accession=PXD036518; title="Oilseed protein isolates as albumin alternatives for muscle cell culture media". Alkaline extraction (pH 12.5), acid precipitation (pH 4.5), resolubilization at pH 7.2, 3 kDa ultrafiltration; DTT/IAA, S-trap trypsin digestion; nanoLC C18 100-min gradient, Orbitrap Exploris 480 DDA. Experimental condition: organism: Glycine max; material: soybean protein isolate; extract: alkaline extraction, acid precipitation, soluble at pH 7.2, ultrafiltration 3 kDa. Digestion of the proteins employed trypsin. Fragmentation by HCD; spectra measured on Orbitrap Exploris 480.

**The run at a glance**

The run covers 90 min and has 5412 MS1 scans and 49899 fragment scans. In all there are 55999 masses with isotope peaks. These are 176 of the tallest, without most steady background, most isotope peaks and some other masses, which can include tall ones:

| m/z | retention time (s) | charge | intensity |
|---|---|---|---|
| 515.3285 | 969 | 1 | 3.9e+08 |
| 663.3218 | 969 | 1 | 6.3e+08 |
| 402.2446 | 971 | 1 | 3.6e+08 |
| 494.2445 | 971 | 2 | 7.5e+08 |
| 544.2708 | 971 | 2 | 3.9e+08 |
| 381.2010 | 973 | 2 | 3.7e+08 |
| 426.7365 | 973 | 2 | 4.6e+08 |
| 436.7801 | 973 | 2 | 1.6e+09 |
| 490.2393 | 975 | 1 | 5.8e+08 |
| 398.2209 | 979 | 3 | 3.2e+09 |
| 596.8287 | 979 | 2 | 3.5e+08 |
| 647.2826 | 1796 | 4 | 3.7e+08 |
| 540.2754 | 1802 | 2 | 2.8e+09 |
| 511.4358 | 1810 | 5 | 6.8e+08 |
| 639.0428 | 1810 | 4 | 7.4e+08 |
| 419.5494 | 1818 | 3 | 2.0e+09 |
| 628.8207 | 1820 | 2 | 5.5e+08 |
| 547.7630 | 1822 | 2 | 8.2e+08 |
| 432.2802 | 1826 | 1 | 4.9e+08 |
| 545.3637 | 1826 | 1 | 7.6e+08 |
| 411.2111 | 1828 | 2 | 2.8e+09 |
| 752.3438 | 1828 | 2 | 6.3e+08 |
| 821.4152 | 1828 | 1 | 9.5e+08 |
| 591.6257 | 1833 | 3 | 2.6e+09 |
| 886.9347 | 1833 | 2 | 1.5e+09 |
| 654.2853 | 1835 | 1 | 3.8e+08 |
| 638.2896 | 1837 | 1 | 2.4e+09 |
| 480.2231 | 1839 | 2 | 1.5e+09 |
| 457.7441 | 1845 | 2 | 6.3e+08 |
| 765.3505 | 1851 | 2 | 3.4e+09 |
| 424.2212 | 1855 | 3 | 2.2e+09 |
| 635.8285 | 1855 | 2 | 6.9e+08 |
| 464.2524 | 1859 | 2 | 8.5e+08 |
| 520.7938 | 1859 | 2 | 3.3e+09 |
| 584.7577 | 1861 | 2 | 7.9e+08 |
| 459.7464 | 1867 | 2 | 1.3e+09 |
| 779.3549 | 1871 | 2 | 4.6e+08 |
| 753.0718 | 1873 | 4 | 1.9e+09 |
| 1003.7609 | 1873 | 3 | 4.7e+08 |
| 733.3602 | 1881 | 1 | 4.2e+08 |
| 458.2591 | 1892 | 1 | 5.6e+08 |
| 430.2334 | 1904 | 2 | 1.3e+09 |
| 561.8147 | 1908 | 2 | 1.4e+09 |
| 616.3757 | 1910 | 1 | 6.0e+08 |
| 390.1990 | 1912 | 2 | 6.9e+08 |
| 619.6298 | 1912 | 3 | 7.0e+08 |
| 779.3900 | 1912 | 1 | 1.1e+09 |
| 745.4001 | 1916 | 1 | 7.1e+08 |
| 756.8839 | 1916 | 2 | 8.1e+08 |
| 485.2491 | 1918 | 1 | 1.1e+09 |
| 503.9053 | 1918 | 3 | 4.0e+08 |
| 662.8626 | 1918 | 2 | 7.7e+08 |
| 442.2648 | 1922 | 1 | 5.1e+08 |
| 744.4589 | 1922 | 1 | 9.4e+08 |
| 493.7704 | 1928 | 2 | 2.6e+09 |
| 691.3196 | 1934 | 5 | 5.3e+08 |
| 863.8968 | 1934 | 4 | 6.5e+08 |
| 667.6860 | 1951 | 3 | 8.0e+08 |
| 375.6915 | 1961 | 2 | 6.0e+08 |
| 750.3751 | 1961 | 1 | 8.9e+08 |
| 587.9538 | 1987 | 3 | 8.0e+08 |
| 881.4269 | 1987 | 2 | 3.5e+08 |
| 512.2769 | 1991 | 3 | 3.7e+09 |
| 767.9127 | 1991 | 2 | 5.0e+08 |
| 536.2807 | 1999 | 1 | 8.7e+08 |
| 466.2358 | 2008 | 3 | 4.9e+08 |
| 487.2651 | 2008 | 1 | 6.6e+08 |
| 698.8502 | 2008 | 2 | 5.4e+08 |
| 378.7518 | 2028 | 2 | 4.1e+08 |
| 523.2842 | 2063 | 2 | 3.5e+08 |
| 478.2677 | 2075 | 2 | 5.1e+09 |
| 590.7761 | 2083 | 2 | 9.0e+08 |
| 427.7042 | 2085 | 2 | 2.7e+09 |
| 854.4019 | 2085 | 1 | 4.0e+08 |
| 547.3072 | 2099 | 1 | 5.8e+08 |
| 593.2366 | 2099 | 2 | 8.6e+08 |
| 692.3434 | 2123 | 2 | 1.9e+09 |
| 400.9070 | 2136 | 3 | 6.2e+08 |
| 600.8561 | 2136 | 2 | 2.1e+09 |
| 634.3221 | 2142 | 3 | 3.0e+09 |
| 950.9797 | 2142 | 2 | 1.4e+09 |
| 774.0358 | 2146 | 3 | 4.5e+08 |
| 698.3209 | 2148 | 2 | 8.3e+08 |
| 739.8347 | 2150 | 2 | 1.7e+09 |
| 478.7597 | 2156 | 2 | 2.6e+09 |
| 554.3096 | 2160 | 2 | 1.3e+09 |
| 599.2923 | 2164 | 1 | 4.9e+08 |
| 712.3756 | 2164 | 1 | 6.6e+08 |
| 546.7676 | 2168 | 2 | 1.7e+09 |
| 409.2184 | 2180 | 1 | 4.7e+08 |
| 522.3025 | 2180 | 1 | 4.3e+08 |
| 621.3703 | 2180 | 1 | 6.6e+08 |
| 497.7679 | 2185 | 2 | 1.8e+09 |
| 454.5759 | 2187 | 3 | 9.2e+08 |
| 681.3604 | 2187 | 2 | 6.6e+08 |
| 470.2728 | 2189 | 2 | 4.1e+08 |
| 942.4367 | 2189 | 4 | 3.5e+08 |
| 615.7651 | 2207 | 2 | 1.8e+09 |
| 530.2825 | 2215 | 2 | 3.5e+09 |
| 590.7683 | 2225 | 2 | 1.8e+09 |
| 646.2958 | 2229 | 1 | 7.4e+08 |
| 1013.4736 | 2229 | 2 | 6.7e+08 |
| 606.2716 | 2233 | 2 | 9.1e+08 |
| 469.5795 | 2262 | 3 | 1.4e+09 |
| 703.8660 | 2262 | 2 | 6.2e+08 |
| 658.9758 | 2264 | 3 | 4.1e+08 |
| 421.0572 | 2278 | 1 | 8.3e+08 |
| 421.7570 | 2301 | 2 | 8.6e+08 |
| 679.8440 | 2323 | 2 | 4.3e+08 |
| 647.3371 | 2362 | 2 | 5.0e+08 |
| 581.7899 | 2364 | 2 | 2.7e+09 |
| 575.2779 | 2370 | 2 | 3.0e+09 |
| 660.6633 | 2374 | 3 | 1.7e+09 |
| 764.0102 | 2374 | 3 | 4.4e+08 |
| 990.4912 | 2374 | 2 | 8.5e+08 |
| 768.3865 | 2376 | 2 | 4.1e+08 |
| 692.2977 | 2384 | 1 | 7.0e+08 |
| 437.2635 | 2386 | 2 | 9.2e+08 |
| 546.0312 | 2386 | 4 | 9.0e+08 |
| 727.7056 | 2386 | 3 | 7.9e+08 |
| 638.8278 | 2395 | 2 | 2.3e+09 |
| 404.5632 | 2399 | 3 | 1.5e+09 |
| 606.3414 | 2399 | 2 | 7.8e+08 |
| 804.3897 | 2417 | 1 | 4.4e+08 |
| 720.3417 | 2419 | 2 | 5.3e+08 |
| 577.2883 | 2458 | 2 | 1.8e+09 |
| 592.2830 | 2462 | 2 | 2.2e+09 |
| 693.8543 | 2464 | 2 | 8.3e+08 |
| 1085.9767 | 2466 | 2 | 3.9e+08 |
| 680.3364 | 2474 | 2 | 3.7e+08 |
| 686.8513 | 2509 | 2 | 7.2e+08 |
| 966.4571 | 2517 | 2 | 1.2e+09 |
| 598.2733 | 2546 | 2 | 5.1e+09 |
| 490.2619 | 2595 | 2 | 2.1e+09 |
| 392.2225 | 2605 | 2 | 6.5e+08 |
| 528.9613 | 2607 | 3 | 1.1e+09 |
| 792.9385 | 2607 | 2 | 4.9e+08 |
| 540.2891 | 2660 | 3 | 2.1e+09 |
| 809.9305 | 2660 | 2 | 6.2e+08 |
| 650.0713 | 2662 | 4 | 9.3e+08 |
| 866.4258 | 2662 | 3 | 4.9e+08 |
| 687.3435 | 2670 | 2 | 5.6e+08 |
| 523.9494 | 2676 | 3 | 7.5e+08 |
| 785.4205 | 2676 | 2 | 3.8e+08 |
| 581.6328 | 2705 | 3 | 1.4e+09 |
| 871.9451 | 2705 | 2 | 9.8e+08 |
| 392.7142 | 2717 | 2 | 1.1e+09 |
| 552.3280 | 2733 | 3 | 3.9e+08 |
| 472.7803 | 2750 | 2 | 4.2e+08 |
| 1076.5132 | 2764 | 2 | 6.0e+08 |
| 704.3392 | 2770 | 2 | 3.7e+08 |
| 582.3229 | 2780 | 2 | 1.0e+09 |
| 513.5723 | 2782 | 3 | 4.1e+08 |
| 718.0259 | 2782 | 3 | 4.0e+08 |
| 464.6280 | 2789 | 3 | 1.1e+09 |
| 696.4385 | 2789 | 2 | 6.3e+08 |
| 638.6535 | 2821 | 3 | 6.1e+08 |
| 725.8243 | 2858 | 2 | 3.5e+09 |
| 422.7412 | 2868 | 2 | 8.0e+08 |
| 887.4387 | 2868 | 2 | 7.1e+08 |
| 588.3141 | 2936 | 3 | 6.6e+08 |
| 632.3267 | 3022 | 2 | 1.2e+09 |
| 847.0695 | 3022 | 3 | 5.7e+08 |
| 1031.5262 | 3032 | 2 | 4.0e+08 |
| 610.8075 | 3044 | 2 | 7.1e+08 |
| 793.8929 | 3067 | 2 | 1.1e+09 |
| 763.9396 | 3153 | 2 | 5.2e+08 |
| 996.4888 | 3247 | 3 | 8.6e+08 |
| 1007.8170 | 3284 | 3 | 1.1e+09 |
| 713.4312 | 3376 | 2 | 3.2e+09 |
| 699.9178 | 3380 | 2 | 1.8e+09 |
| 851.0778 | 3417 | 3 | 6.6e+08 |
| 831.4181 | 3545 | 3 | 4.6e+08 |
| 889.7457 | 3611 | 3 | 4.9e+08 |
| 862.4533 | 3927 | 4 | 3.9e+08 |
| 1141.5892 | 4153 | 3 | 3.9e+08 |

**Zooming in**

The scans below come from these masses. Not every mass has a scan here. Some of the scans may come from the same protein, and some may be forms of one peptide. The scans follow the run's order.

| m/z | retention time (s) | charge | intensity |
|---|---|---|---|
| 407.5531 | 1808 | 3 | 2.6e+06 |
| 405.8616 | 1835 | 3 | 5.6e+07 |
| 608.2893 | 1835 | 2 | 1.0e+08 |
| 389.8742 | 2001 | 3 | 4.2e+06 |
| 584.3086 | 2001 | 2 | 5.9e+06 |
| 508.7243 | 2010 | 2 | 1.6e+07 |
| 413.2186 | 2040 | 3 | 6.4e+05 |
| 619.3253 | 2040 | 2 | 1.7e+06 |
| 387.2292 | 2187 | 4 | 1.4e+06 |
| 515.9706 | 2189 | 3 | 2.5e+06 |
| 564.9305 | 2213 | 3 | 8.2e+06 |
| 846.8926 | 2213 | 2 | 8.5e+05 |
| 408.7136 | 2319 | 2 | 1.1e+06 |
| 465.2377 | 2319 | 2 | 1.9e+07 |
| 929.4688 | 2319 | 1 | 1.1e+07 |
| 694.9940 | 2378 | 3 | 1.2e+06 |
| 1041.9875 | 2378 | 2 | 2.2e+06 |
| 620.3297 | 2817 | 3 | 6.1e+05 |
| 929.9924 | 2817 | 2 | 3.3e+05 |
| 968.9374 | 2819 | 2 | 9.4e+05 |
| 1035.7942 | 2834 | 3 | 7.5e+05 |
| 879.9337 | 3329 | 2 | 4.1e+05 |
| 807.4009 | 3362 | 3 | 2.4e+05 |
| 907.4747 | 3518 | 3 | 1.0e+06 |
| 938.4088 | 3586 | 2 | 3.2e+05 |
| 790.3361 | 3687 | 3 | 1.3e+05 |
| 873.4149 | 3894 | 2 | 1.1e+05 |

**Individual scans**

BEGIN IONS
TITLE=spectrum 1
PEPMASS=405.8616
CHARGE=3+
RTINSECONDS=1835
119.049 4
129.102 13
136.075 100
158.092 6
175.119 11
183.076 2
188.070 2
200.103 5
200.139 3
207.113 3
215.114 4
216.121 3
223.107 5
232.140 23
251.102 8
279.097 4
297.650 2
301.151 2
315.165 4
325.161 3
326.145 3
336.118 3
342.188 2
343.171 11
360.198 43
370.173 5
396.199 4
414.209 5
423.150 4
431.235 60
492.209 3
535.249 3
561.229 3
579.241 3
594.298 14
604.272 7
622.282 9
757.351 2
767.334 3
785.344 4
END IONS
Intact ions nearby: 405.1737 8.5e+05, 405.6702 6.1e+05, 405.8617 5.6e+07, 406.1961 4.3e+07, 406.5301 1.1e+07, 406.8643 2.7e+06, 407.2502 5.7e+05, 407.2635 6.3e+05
Proposed peptide: AKDYGSYAQGR (prob. 98%)
Source protein: Oleosin (LOC100301903, C3VHQ8)
Matched peaks:
- 136.075: Y immonium
- 431.235: y4
- 360.198: y3
- 232.140: y2
- 594.298: y5
- 343.171: y3-NH3
- 175.119: y1
- 622.282: b6
- 251.102: SY internal
- 604.272: b6-H2O
- 158.092: y1-NH3
- 414.209: y4-NH3
- 223.107: SY-CO internal
- 200.103: AQ internal
- 423.150: DYGS internal
- 785.344: b7
- 215.114: y2-NH3
- 315.165: b3
- 279.097: DY internal
- 336.118: DYG internal
- 767.334: b7-H2O
- 535.249: b5
- 200.139: b2
- 216.121: y4^2
- 342.188: y3-H2O
- 297.650: y5^2
- 757.351: a7

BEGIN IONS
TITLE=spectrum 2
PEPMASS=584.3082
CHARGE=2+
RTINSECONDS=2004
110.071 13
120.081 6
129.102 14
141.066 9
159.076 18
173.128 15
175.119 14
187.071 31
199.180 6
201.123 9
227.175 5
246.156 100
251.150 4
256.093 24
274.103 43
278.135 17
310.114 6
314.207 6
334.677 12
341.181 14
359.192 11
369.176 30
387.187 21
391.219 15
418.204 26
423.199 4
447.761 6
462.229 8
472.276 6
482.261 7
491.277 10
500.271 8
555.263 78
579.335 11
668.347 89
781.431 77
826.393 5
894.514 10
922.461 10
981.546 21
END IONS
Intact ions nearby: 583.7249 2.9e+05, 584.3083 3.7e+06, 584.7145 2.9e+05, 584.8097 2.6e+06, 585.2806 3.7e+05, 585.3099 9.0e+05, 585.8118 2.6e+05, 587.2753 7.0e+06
Proposed peptide: GESIILHGDAR (prob. 99%)
Source protein: UspA domain-containing protein (LOC100804300, I1JFX0)
Matched peaks:
- 246.156: y2
- 668.347: y6
- 555.263: y5
- 781.431: y7
- 274.103: b3
- 187.071: b2
- 369.176: b4-H2O
- 418.204: y4
- 256.093: b3-H2O
- 981.546: y9
- 387.187: b4
- 159.076: a2
- 278.135: y5^2
- 173.128: SI-CO internal
- 391.219: y7^2
- 175.119: y1
- 110.071: H immonium
- 334.677: y6^2
- 359.192: a4
- 894.514: y8
- 922.461: b9
- 491.277: y9^2
- 201.123: SI internal
- 500.271: b5
- 482.261: b5-H2O
- 310.114: HGD internal
- 314.207: SII internal
- 199.180: II-CO internal
- 447.761: y8^2
- 472.276: a5
- 227.175: II internal
- 251.150: LH internal
- 423.199: LHGD internal

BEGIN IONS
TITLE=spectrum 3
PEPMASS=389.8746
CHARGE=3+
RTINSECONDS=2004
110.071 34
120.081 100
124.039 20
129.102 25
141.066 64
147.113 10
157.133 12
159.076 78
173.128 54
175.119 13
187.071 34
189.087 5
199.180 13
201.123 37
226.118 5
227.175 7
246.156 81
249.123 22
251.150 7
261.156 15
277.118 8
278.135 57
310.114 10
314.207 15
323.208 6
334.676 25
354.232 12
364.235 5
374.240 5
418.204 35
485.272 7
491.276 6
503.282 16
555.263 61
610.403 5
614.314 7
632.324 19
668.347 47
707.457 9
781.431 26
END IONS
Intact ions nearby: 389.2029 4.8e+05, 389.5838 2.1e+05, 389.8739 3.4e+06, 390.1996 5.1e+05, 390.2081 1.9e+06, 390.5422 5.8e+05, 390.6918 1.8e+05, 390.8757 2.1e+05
Same neutral mass as scan 2, in a different charge state and at about the same time. Shared peaks include that scan's y2, y4, y5, y5^2, y6, y6^2, y7 and y9^2.
Proposed peptide: GESIILHGDAR (prob. 99%)
Source protein: UspA domain-containing protein (LOC100804300, I1JFX0)
Matched peaks:
- 246.156: y2
- 159.076: a2
- 555.263: y5
- 278.135: y5^2
- 173.128: SI-CO internal
- 668.347: y6
- 201.123: SI internal
- 418.204: y4
- 187.071: b2
- 110.071: H immonium
- 781.431: y7
- 334.676: y6^2
- 314.207: SII internal
- 199.180: II-CO internal
- 175.119: y1
- 310.114: HGD internal
- 251.150: LH internal
- 227.175: II internal
- 491.276: y9^2
- 364.235: ILH internal

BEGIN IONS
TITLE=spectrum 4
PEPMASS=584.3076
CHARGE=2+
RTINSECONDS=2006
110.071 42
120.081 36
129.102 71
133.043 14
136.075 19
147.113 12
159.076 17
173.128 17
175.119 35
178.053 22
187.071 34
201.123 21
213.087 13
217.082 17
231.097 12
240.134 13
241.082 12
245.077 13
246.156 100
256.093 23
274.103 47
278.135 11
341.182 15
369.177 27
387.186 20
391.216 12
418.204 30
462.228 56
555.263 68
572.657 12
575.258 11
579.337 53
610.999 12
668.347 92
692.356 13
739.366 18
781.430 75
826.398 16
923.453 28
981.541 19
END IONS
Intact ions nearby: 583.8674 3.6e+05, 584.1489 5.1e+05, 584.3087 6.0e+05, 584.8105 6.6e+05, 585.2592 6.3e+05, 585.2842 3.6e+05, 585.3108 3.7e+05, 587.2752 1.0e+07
Same precursor as scan 2 and at about the same time. The peaks in common include scan 2's y2, y4, y5, y5^2, y6, y7, y7^2 and y9.
Proposed peptide: GESIILHGDAR (prob. 99%)
Source protein: UspA domain-containing protein (LOC100804300, I1JFX0)
Matched peaks:
- 246.156: y2
- 668.347: y6
- 781.430: y7
- 555.263: y5
- 274.103: b3
- 110.071: H immonium
- 175.119: y1
- 187.071: b2
- 418.204: y4
- 369.177: b4-H2O
- 256.093: b3-H2O
- 201.123: SI internal
- 387.186: b4
- 981.541: y9
- 159.076: a2
- 173.128: SI-CO internal
- 217.082: ES internal
- 391.216: y7^2
- 278.135: y5^2

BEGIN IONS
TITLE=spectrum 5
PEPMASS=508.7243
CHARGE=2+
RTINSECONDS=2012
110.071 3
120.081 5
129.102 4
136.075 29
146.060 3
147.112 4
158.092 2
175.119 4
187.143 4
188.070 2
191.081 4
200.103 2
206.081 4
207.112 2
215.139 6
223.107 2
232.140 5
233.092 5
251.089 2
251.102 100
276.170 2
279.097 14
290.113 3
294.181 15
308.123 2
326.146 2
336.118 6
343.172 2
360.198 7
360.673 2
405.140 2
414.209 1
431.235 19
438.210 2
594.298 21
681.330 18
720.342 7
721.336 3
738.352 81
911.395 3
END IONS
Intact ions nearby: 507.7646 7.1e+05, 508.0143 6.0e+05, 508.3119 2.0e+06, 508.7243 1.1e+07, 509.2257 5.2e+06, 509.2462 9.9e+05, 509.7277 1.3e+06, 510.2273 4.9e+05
Against scan 1, the neutral mass is about 199.13 Da lighter. Recurring here: scan 1's y1, y2, y3, y4 and y5. Moved by the same mass: that scan's b5 to 336.118 (b3 here).
Proposed peptide: DYGSYAQGR (prob. 99%)
Source protein: Oleosin (LOC100301903, C3VHQ8)
Matched peaks:
- 251.102: a2
- 738.352: y7
- 136.075: Y immonium
- 594.298: y5
- 431.235: y4
- 681.330: y6
- 279.097: b2
- 360.198: y3
- 720.342: y7-H2O
- 336.118: b3
- 232.140: y2
- 175.119: y1
- 343.172: y3-NH3
- 405.140: b4-H2O
- 360.673: y7-H2O^2
- 308.123: a3
- 158.092: y1-NH3
- 200.103: AQ internal
- 414.209: y4-NH3

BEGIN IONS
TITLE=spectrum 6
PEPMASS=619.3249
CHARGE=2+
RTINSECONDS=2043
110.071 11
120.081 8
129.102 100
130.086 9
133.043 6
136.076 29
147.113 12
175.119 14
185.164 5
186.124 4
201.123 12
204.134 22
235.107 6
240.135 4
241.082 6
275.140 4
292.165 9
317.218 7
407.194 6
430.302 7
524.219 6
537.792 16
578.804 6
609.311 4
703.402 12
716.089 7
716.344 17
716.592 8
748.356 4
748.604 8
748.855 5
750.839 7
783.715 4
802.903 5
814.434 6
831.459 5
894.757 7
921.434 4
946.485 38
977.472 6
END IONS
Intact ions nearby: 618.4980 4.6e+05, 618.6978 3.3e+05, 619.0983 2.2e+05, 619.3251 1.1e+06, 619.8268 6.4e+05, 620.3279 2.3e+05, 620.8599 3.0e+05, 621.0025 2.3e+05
Proposed peptide: YKDQGTDLLGK (prob. 99%)
Source protein: glutathione transferase (GSTF13, I1N104)
Matched peaks:
- 129.102: y1-H2O
- 946.485: y9
- 136.076: Y immonium
- 204.134: y2
- 537.792: y10^2
- 147.113: y1
- 703.402: y7
- 292.165: b2
- 130.086: y1-NH3
- 430.302: y4
- 317.218: y3
- 814.434: y8-NH3
- 407.194: b3
- 831.459: y8
- 921.434: b8
- 186.124: y2-H2O
- 275.140: b2-NH3

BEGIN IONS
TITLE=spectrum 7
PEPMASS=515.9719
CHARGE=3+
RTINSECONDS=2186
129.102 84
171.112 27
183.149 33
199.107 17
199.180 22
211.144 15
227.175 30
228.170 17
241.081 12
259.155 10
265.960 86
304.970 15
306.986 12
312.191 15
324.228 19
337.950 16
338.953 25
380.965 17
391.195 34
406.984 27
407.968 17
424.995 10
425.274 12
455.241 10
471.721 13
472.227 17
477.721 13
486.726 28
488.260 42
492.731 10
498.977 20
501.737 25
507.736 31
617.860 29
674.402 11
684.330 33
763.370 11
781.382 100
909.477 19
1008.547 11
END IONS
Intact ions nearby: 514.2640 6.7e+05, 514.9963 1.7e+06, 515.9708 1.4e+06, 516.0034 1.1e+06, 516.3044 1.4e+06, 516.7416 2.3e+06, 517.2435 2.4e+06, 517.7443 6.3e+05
Proposed peptide: TPILIVKPPSEHSK (prob. 99%)
Source protein: UspA domain-containing protein (LOC100804300, I1JFX0)
Matched peaks:
- 781.382: y7
- 129.102: y1-H2O
- 391.195: y7^2
- 684.330: y6
- 617.860: y11^2
- 171.112: a2
- 909.477: y8
- 324.228: PIL internal
- 199.107: b2
- 312.191: b3
- 425.274: b4
- 763.370: y7-H2O
- 1008.547: y9
- 674.402: y12^2
- 455.241: y8^2

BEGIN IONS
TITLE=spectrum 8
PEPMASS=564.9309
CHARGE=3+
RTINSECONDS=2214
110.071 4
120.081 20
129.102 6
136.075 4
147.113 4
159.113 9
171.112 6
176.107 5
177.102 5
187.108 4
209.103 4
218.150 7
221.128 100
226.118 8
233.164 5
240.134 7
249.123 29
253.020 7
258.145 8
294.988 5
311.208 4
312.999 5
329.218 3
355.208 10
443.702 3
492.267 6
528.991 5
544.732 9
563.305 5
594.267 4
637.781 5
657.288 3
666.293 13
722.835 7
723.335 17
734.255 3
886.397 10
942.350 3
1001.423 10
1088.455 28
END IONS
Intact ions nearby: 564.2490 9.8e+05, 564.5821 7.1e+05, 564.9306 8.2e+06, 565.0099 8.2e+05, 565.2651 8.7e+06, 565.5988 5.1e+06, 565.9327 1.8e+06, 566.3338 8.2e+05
Proposed peptide: TFLGSVSDYC[Carbamidomethyl]AHHAK (prob. 99%)
Source protein: UspA domain-containing protein (LOC100804300, I1JFX0)
Matched peaks:
- 221.128: a2
- 249.123: b2
- 1088.455: y9
- 120.081: F immonium
- 723.335: y6
- 666.293: y12^2
- 1001.423: y8
- 886.397: y7
- 355.208: y3
- 159.113: SV-CO internal
- 544.732: y9^2
- 258.145: LGS internal
- 218.150: y2
- 722.835: y13^2
- 240.134: LGS-H2O internal
- 129.102: y1-H2O
- 171.112: LG internal
- 492.267: y4
- 563.305: y5
- 637.781: y11^2
- 147.113: y1
- 594.267: y10^2
- 136.075: Y immonium
- 187.108: SV internal
- 209.103: AH internal
- 110.071: H immonium
- 443.702: y7^2
- 657.288: y12-H2O^2

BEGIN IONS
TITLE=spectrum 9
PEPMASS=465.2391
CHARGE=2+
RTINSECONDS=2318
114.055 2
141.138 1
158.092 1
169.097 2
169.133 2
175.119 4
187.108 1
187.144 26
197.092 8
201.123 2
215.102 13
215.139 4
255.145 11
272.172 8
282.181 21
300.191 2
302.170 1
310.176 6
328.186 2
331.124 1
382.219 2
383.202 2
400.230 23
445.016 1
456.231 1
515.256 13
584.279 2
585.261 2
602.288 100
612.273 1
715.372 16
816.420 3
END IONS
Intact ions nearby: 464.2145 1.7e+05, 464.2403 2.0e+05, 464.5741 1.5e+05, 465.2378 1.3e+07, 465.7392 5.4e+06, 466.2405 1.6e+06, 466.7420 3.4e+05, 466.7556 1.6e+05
Proposed peptide: [Acetyl]-ATISDQPR (prob. 99%)
Source protein: Oleosin (LOC100301903, C3VHQ8)
Matched peaks:
- 602.288: y5
- 187.144: TI-CO internal
- 400.230: y3
- 715.372: y6
- 215.102: b2
- 515.256: y4
- 255.145: y2-NH3
- 272.172: y2
- 197.092: b2-H2O
- 310.176: b3-H2O
- 215.139: TI internal
- 175.119: y1
- 816.420: y7
- 300.191: a3
- 328.186: b3
- 383.202: y3-NH3
- 114.055: b1
- 382.219: y3-H2O
- 585.261: y5-NH3
- 201.123: IS internal
- 584.279: y5-H2O
- 187.108: a2
- 456.231: precursor-H2O^2
- 331.124: SDQ internal
- 302.170: TIS internal
- 158.092: y1-NH3

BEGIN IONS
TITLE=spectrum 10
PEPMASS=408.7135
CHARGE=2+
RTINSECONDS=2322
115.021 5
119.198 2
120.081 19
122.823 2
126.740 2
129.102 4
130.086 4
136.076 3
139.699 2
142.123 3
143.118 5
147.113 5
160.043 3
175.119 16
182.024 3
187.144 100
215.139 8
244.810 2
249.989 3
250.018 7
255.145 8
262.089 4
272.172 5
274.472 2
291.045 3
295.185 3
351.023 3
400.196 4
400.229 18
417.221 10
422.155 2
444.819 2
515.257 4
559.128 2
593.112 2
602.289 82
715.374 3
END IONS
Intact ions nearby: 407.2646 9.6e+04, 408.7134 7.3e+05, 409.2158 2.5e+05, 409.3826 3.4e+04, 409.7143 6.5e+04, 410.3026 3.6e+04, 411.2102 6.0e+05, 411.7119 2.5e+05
Against scan 9, the neutral mass is about 113.05 Da lighter. The two peak together, so the shorter may have broken off the longer in the ion source. Shared peaks include that scan's y1, y2, y3, y4, y5 and y6. Moved by the same mass: that scan's b3 to 215.139 (b2 here).
Proposed peptide: TISDQPR (prob. 98%)
Source protein: Oleosin (LOC100301903, C3VHQ8)
Matched peaks:
- 187.144: a2
- 602.289: y5
- 400.229: y3
- 175.119: y1
- 215.139: b2
- 255.145: y2-NH3
- 272.172: y2
- 400.196: precursor-NH3^2
- 515.257: y4
- 715.374: y6

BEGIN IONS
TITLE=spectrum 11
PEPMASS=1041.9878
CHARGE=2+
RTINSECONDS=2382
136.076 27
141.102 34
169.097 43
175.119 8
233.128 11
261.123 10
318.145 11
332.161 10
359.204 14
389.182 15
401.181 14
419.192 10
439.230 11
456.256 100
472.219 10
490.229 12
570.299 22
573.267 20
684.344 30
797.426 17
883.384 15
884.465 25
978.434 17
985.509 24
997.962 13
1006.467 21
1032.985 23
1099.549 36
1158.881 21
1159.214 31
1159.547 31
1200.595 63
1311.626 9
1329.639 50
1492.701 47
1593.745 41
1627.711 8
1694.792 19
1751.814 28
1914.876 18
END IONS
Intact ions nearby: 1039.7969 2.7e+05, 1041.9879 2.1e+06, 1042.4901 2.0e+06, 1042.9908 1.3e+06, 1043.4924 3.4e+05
Proposed peptide: APYGTTYETNTSINNPPSR (prob. 99%)
Source protein: Oleosin (LOC100301903, C3VHQ8)
Matched peaks:
- 456.256: y4
- 1200.595: y11
- 1329.639: y12
- 1492.701: y13
- 169.097: b2
- 1593.745: y14
- 1099.549: y10
- 141.102: a2
- 684.344: y6
- 1751.814: y16
- 136.076: Y immonium
- 884.465: y8
- 985.509: y9
- 1032.985: precursor-H2O^2
- 570.299: y5
- 1006.467: y18^2
- 573.267: b6-H2O
- 1694.792: y15
- 1914.876: y17
- 797.426: y7
- 883.384: b8
- 389.182: b4
- 359.204: y3
- 997.962: y18-NH3^2
- 490.229: b5
- 439.230: y4-NH3
- 233.128: PY-CO internal
- 318.145: PYG internal
- 332.161: b3
- 472.219: b5-H2O
- 261.123: PY internal
- 419.192: PYGT internal
- 1311.626: y12-H2O
- 1627.711: b15
- 175.119: y1

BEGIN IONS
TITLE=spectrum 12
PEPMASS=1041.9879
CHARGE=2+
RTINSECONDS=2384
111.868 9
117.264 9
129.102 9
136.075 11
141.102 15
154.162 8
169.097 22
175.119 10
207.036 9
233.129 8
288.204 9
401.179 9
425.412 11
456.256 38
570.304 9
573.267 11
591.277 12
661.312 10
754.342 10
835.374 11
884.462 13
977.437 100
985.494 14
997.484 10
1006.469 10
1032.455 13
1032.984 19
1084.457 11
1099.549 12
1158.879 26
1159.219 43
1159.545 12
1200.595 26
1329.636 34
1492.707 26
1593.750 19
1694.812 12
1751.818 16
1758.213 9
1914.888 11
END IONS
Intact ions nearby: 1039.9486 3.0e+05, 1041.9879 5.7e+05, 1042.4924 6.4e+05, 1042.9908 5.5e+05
Same precursor as scan 11 and at about the same time. Shared peaks include scan 11's y11, y12, y13, y14, y15, y16, y17 and y18^2.
Proposed peptide: APYGTTYETNTSINNPPSR (prob. 99%)
Source protein: Oleosin (LOC100301903, C3VHQ8)
Matched peaks:
- 456.256: y4
- 1329.636: y12
- 1200.595: y11
- 1492.707: y13
- 169.097: b2
- 1032.984: precursor-H2O^2
- 1593.750: y14
- 1751.818: y16
- 141.102: a2
- 985.494: y9
- 884.462: y8
- 1099.549: y10
- 1694.812: y15
- 591.277: b6
- 573.267: b6-H2O
- 1914.888: y17
- 136.075: Y immonium
- 175.119: y1
- 754.342: b7
- 1006.469: y18^2
- 570.304: y5

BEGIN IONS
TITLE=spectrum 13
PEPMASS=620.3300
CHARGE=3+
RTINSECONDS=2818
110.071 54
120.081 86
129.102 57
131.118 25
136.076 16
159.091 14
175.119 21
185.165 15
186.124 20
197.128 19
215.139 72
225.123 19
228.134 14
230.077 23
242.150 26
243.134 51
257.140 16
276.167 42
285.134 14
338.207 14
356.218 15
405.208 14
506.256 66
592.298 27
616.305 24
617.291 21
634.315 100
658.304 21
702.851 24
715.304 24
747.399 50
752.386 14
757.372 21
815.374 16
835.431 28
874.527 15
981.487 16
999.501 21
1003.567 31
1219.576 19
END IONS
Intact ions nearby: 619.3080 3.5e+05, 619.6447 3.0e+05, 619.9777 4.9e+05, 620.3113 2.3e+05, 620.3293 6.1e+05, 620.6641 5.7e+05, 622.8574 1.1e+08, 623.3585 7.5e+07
Proposed peptide: ELLVGKDDELLQTETR (prob. 99%)
Source protein: NAD(P)-binding domain-containing protein (LOC100776864, I1N2I4)
Matched peaks:
- 634.315: y5
- 215.139: a2
- 506.256: y4
- 243.134: b2
- 747.399: y6
- 276.167: y2
- 242.150: LQ internal
- 702.851: y12^2
- 616.305: y5-H2O
- 999.501: b9
- 617.291: y5-NH3
- 175.119: y1
- 186.124: GK internal
- 225.123: b2-H2O
- 1219.576: y10
- 981.487: b9-H2O
- 356.218: b3
- 752.386: y13^2
- 405.208: y3
- 338.207: b3-H2O

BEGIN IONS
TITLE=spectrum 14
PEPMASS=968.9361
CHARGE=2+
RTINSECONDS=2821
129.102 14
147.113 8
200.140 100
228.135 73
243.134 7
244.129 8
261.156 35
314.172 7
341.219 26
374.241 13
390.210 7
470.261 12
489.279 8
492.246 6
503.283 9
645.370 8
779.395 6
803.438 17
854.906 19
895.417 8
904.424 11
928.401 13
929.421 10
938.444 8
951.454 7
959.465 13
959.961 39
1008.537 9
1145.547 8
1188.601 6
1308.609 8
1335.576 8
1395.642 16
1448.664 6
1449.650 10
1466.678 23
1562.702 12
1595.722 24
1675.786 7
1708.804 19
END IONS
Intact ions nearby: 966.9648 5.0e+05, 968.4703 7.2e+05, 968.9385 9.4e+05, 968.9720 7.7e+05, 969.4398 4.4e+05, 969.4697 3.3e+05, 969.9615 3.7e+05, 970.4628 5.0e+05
Proposed peptide: [Acetyl]-MEGTNSSGDNVSAGVVQSR (prob. 90%)
Source protein: UspA domain-containing protein (LOC100804300, I1JFX0)
Matched peaks:
- 803.438: y8
- 489.279: y4
- 645.370: y6
- 390.210: y3
- 1188.601: y12

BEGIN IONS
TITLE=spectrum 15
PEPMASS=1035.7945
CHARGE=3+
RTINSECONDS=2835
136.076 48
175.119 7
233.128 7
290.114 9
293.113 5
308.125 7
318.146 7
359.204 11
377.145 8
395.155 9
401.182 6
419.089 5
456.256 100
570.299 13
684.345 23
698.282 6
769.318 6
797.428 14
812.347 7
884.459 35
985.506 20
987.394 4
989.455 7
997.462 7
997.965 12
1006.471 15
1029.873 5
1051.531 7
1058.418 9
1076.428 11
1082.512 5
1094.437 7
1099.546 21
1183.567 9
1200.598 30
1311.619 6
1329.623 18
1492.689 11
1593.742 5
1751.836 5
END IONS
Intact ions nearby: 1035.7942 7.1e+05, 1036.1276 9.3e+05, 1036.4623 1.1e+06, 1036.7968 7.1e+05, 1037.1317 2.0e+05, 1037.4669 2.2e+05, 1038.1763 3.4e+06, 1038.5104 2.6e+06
Relative to scan 12, the neutral mass is about 1022.40 Da heavier. Recurring here: that scan's y9, y10, y11, y12, y13, y14, y16 and y18^2.
Proposed peptide: GSYSYGTSYGAPYGTTYETNTSINNPPSR (prob. 99%)
Source protein: Oleosin (LOC100301903, C3VHQ8)
Matched peaks:
- 456.256: y4
- 136.076: Y immonium
- 884.459: y8
- 1200.598: y11
- 684.345: y6
- 1099.546: y10
- 985.506: y9
- 1329.623: y12
- 1006.471: y18^2
- 797.428: y7
- 570.299: y5
- 997.965: y18-NH3^2
- 359.204: y3
- 1076.428: b11-H2O
- 1492.689: y13
- 1183.567: y11-NH3
- 395.155: b4
- 290.114: b3-H2O
- 377.145: b4-H2O
- 1094.437: b11
- 175.119: y1
- 308.125: b3
- 997.462: y18-H2O^2
- 318.146: PYG internal
- 1311.619: y12-H2O
- 698.282: b7-H2O
- 1082.512: y10-NH3
- 1593.742: y14
- 1751.836: y16
- 293.113: YE internal

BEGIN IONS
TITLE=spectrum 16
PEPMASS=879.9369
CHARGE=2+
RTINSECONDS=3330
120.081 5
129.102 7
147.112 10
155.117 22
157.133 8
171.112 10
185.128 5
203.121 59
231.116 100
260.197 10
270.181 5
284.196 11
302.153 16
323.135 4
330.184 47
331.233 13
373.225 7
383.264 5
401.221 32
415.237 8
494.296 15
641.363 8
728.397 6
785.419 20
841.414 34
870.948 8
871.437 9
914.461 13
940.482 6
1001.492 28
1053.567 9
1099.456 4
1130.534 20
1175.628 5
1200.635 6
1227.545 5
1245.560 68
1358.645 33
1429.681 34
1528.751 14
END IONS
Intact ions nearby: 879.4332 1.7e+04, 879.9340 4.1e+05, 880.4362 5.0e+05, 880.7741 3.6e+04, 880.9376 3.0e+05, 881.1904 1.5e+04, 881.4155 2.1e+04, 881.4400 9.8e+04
Proposed peptide: VMVAIDESEGSFYALK (prob. 99%)
Source protein: UspA domain-containing protein (LOC100804300, I1JFX0)
Matched peaks:
- 231.116: b2
- 1245.560: y11
- 203.121: a2
- 330.184: b3
- 1429.681: y13
- 1358.645: y12
- 401.221: b4
- 1001.492: y9
- 1130.534: y10
- 785.419: y7
- 302.153: MVA internal
- 494.296: y4
- 1528.751: y14
- 331.233: y3
- 914.461: y8
- 284.196: VAI internal
- 260.197: y2
- 171.112: VA internal
- 147.112: y1
- 157.133: AI-CO internal
- 415.237: MVAI internal
- 641.363: y5
- 129.102: y1-H2O
- 373.225: a4
- 728.397: y6
- 1227.545: y11-H2O
- 120.081: F immonium
- 185.128: AI internal

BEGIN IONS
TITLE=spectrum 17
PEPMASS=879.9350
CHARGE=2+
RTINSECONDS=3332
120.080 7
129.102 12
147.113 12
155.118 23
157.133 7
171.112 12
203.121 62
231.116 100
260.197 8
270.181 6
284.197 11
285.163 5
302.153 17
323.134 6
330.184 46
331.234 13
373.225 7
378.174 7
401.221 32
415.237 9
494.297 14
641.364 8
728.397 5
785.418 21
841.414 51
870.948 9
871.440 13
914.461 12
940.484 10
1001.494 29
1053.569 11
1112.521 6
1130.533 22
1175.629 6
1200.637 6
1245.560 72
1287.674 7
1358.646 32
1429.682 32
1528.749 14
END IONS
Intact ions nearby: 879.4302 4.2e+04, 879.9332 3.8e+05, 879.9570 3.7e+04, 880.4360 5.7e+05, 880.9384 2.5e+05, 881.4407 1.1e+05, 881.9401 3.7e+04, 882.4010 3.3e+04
Same precursor as scan 16 and at about the same time. Shared peaks include scan 16's y7, y8, y9, y10, y11, y12, y13 and y14.
Proposed peptide: VMVAIDESEGSFYALK (prob. 99%)
Source protein: UspA domain-containing protein (LOC100804300, I1JFX0)
Matched peaks:
- 231.116: b2
- 1245.560: y11
- 203.121: a2
- 330.184: b3
- 1429.682: y13
- 401.221: b4
- 1358.646: y12
- 1001.494: y9
- 1130.533: y10
- 785.418: y7
- 302.153: MVA internal
- 494.297: y4
- 1528.749: y14
- 331.234: y3
- 171.112: VA internal
- 129.102: y1-H2O
- 147.113: y1
- 914.461: y8
- 284.197: VAI internal
- 415.237: MVAI internal
- 260.197: y2
- 641.364: y5
- 373.225: a4
- 120.080: F immonium
- 1112.521: y10-H2O
- 728.397: y6

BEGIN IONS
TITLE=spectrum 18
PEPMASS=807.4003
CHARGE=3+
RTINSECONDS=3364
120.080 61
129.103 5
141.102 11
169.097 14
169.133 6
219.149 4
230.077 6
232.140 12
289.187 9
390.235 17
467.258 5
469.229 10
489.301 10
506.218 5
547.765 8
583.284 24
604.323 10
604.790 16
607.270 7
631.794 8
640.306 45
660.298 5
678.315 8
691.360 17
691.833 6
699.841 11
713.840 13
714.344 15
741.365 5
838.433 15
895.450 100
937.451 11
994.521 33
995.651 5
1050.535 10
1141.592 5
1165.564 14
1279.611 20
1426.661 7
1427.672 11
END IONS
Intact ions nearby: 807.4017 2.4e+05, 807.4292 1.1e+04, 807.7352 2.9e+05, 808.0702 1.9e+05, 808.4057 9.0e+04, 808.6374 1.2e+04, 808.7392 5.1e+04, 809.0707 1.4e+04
Proposed peptide: APVQAHFGELDNFVGFSDVTAAK (prob. 99%)
Source protein: hypothetical protein (BnaCnng21660D, A0A078ILX3, Brassica napus)
Matched peaks:
- 895.450: y9
- 120.080: F immonium
- 640.306: b12^2
- 994.521: y10
- 583.284: b11^2
- 1279.611: b12
- 691.360: y7
- 390.235: y4
- 714.344: b13^2 M+1
- 838.433: y8
- 1165.564: b11
- 169.097: b2
- 713.840: b13^2
- 1427.672: b13 M+1
- 937.451: b9
- 141.102: a2
- 604.323: b6
- 1050.535: b10
- 489.301: y5
- 469.229: b9^2
- 289.187: y3
- 631.794: b12-NH3^2
- 1426.661: b13
- 230.077: DN internal
- 1141.592: y11
- 467.258: b5
- 129.103: y1-H2O

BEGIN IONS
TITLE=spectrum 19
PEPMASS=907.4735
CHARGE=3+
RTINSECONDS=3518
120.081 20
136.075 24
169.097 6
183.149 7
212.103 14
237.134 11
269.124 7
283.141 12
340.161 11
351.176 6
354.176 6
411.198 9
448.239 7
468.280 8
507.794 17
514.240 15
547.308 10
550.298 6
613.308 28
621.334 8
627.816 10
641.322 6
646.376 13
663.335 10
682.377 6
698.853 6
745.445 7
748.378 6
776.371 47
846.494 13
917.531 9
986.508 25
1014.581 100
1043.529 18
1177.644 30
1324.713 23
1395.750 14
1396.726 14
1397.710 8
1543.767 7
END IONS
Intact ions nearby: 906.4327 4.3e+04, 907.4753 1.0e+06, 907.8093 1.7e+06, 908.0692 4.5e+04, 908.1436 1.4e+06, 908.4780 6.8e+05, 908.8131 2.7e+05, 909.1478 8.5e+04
Proposed peptide: VHNYVYPIGPGGAAFYPATVVVDSVK (prob. 99%)
Source protein: UspA domain-containing protein (LOC100804300, I1JFX0)
Matched peaks:
- 1014.581: y10
- 776.371: b6
- 1177.644: y11
- 613.308: b5
- 986.508: b8
- 136.075: Y immonium
- 1324.713: y12
- 120.081: F immonium
- 1043.529: b9
- 507.794: y10^2
- 514.240: b4
- 1395.750: y13
- 212.103: GPG internal
- 846.494: y8
- 646.376: y6
- 283.141: PGGA internal
- 237.134: b2
- 627.816: b12^2
- 547.308: y5
- 663.335: b13^2
- 917.531: y9
- 468.280: PATVV internal
- 1543.767: b15
- 745.445: y7
- 448.239: y4
- 269.124: GPGG internal
- 169.097: PA internal
- 354.176: PGGAA internal
- 351.176: b3
- 698.853: b14^2
- 748.378: a6

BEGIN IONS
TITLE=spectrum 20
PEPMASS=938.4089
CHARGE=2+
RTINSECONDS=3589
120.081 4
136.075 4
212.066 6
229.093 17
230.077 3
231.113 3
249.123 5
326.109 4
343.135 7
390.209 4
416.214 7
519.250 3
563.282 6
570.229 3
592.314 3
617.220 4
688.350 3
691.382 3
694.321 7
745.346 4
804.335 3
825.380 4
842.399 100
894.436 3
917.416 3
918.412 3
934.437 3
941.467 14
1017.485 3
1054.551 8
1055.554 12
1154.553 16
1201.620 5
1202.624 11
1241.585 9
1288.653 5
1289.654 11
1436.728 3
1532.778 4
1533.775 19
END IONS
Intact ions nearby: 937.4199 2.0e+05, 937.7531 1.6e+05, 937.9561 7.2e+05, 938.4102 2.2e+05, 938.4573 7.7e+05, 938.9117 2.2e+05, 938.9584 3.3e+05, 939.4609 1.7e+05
Proposed peptide: EFDNESPYSIMFGPDK (prob. 90%)
Source protein: Calnexin homolog (LOC100810595, A0A0R0K6C1)
Matched peaks:
- 1154.553: y10
- 1241.585: y11
- 694.321: y6
- 416.214: y4
- 563.282: y5
- 249.123: a2
- 120.081: F immonium
- 136.075: Y immonium
- 617.220: b5-H2O
- 894.436: y8

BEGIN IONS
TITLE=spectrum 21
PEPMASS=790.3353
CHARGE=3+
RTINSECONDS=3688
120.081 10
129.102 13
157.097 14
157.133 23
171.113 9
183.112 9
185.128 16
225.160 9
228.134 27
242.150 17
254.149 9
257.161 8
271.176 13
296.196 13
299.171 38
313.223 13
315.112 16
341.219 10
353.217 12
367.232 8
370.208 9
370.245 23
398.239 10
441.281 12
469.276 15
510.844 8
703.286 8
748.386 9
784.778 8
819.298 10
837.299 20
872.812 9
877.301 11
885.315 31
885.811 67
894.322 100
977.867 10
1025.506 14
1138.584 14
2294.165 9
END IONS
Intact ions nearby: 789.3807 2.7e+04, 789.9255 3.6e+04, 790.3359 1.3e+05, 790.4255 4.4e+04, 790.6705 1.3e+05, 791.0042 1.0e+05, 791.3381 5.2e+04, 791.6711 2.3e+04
Proposed peptide: not identified

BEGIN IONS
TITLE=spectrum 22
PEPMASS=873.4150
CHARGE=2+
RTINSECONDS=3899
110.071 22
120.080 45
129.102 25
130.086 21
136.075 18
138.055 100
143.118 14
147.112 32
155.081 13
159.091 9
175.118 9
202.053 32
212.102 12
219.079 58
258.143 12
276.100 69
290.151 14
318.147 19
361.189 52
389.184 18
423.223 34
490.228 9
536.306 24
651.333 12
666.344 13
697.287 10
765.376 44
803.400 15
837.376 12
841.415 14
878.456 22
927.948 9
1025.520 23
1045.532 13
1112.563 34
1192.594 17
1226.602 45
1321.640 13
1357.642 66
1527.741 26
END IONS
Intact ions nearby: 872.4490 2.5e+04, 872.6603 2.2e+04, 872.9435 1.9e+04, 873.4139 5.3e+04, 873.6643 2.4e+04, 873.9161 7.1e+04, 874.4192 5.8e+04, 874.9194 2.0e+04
Proposed peptide: AM[Oxidation]GIMNSFINDIFEK (prob. 99%)
Source protein: Histone H2B (DARMORV10_C09P52440.1, A0A816J3W6, Brassica napus)
Matched peaks:
- 276.100: b3
- 1357.642: y11
- 219.079: b2
- 361.189: a4
- 1226.602: y10
- 120.080: F immonium
- 765.376: y6
- 423.223: y3
- 1112.563: y9
- 147.112: y1
- 1527.741: y13
- 129.102: y1-H2O
- 536.306: y4
- 1025.520: y8
- 878.456: y7
- 130.086: y1-NH3
- 318.147: M[Oxidation]GI internal
- 389.184: b4
- 841.415: precursor-CH4SO^2
- 155.081: b2-CH4SO
- 212.102: b3-CH4SO
- 651.333: y5
- 258.143: y2-H2O
- 490.228: FIND internal

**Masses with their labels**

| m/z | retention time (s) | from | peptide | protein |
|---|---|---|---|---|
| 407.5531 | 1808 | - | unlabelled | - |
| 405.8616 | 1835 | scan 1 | AKDYGSYAQGR | Oleosin (C3VHQ8) |
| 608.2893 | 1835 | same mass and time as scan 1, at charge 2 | AKDYGSYAQGR | Oleosin (C3VHQ8) |
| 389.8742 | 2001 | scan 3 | GESIILHGDAR | UspA domain-containing protein (I1JFX0) |
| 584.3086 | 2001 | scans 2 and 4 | GESIILHGDAR | UspA domain-containing protein (I1JFX0) |
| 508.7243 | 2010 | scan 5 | DYGSYAQGR | Oleosin (C3VHQ8) |
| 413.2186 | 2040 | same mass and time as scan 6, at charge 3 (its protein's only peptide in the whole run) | YKDQGTDLLGK | GSTF13 (rests on one peptide) |
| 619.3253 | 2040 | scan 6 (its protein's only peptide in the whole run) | YKDQGTDLLGK | GSTF13 (rests on one peptide) |
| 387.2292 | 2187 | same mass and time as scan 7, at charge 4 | TPILIVKPPSEHSK | UspA domain-containing protein (I1JFX0) |
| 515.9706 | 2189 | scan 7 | TPILIVKPPSEHSK | UspA domain-containing protein (I1JFX0) |
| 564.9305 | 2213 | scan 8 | TFLGSVSDYC[Carbamidomethyl]AHHAK | UspA domain-containing protein (I1JFX0) |
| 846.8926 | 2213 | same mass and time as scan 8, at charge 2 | TFLGSVSDYC[Carbamidomethyl]AHHAK | UspA domain-containing protein (I1JFX0) |
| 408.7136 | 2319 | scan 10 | TISDQPR | Oleosin (C3VHQ8) |
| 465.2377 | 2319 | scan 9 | [Acetyl]-ATISDQPR | Oleosin (C3VHQ8) |
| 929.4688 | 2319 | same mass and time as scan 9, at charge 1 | [Acetyl]-ATISDQPR | Oleosin (C3VHQ8) |
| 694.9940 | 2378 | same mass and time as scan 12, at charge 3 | APYGTTYETNTSINNPPSR | Oleosin (C3VHQ8) |
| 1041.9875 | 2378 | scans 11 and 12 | APYGTTYETNTSINNPPSR | Oleosin (C3VHQ8) |
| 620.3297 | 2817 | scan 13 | ELLVGKDDELLQTETR | NAD(P)-binding domain-containing protein (I1N2I4) |
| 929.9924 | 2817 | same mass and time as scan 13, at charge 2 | ELLVGKDDELLQTETR | NAD(P)-binding domain-containing protein (I1N2I4) |
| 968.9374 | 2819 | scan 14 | [Acetyl]-MEGTNSSGDNVSAGVVQSR | UspA domain-containing protein (I1JFX0) |
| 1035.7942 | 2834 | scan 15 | GSYSYGTSYGAPYGTTYETNTSINNPPSR | Oleosin (C3VHQ8) |
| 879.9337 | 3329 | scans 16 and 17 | VMVAIDESEGSFYALK | UspA domain-containing protein (I1JFX0) |
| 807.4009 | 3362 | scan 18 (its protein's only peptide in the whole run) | APVQAHFGELDNFVGFSDVTAAK | hypothetical protein (A0A078ILX3) (rests on one peptide) |
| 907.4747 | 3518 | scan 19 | VHNYVYPIGPGGAAFYPATVVVDSVK | UspA domain-containing protein (I1JFX0) |
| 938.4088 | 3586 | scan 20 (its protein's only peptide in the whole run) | EFDNESPYSIMFGPDK | Calnexin homolog (A0A0R0K6C1) (rests on one peptide) |
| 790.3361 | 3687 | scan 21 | unlabelled | - |
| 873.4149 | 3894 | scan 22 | AM[Oxidation]GIMNSFINDIFEK | Histone H2B (A0A816J3W6) |

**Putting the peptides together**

- Scans 1, 5, 9, 10, 11, 12 and 15: 6 peptides of Oleosin (LOC100301903, C3VHQ8). These scans cover residues 2-38 and 146-156 of its 165 residues.
- Scans 2, 3, 4, 7, 8, 14, 16, 17 and 19: 6 peptides of UspA domain-containing protein (LOC100804300, I1JFX0). These scans cover residues 1-19, 24-39, 73-98, 123-133 and 161-189 of its 191 residues.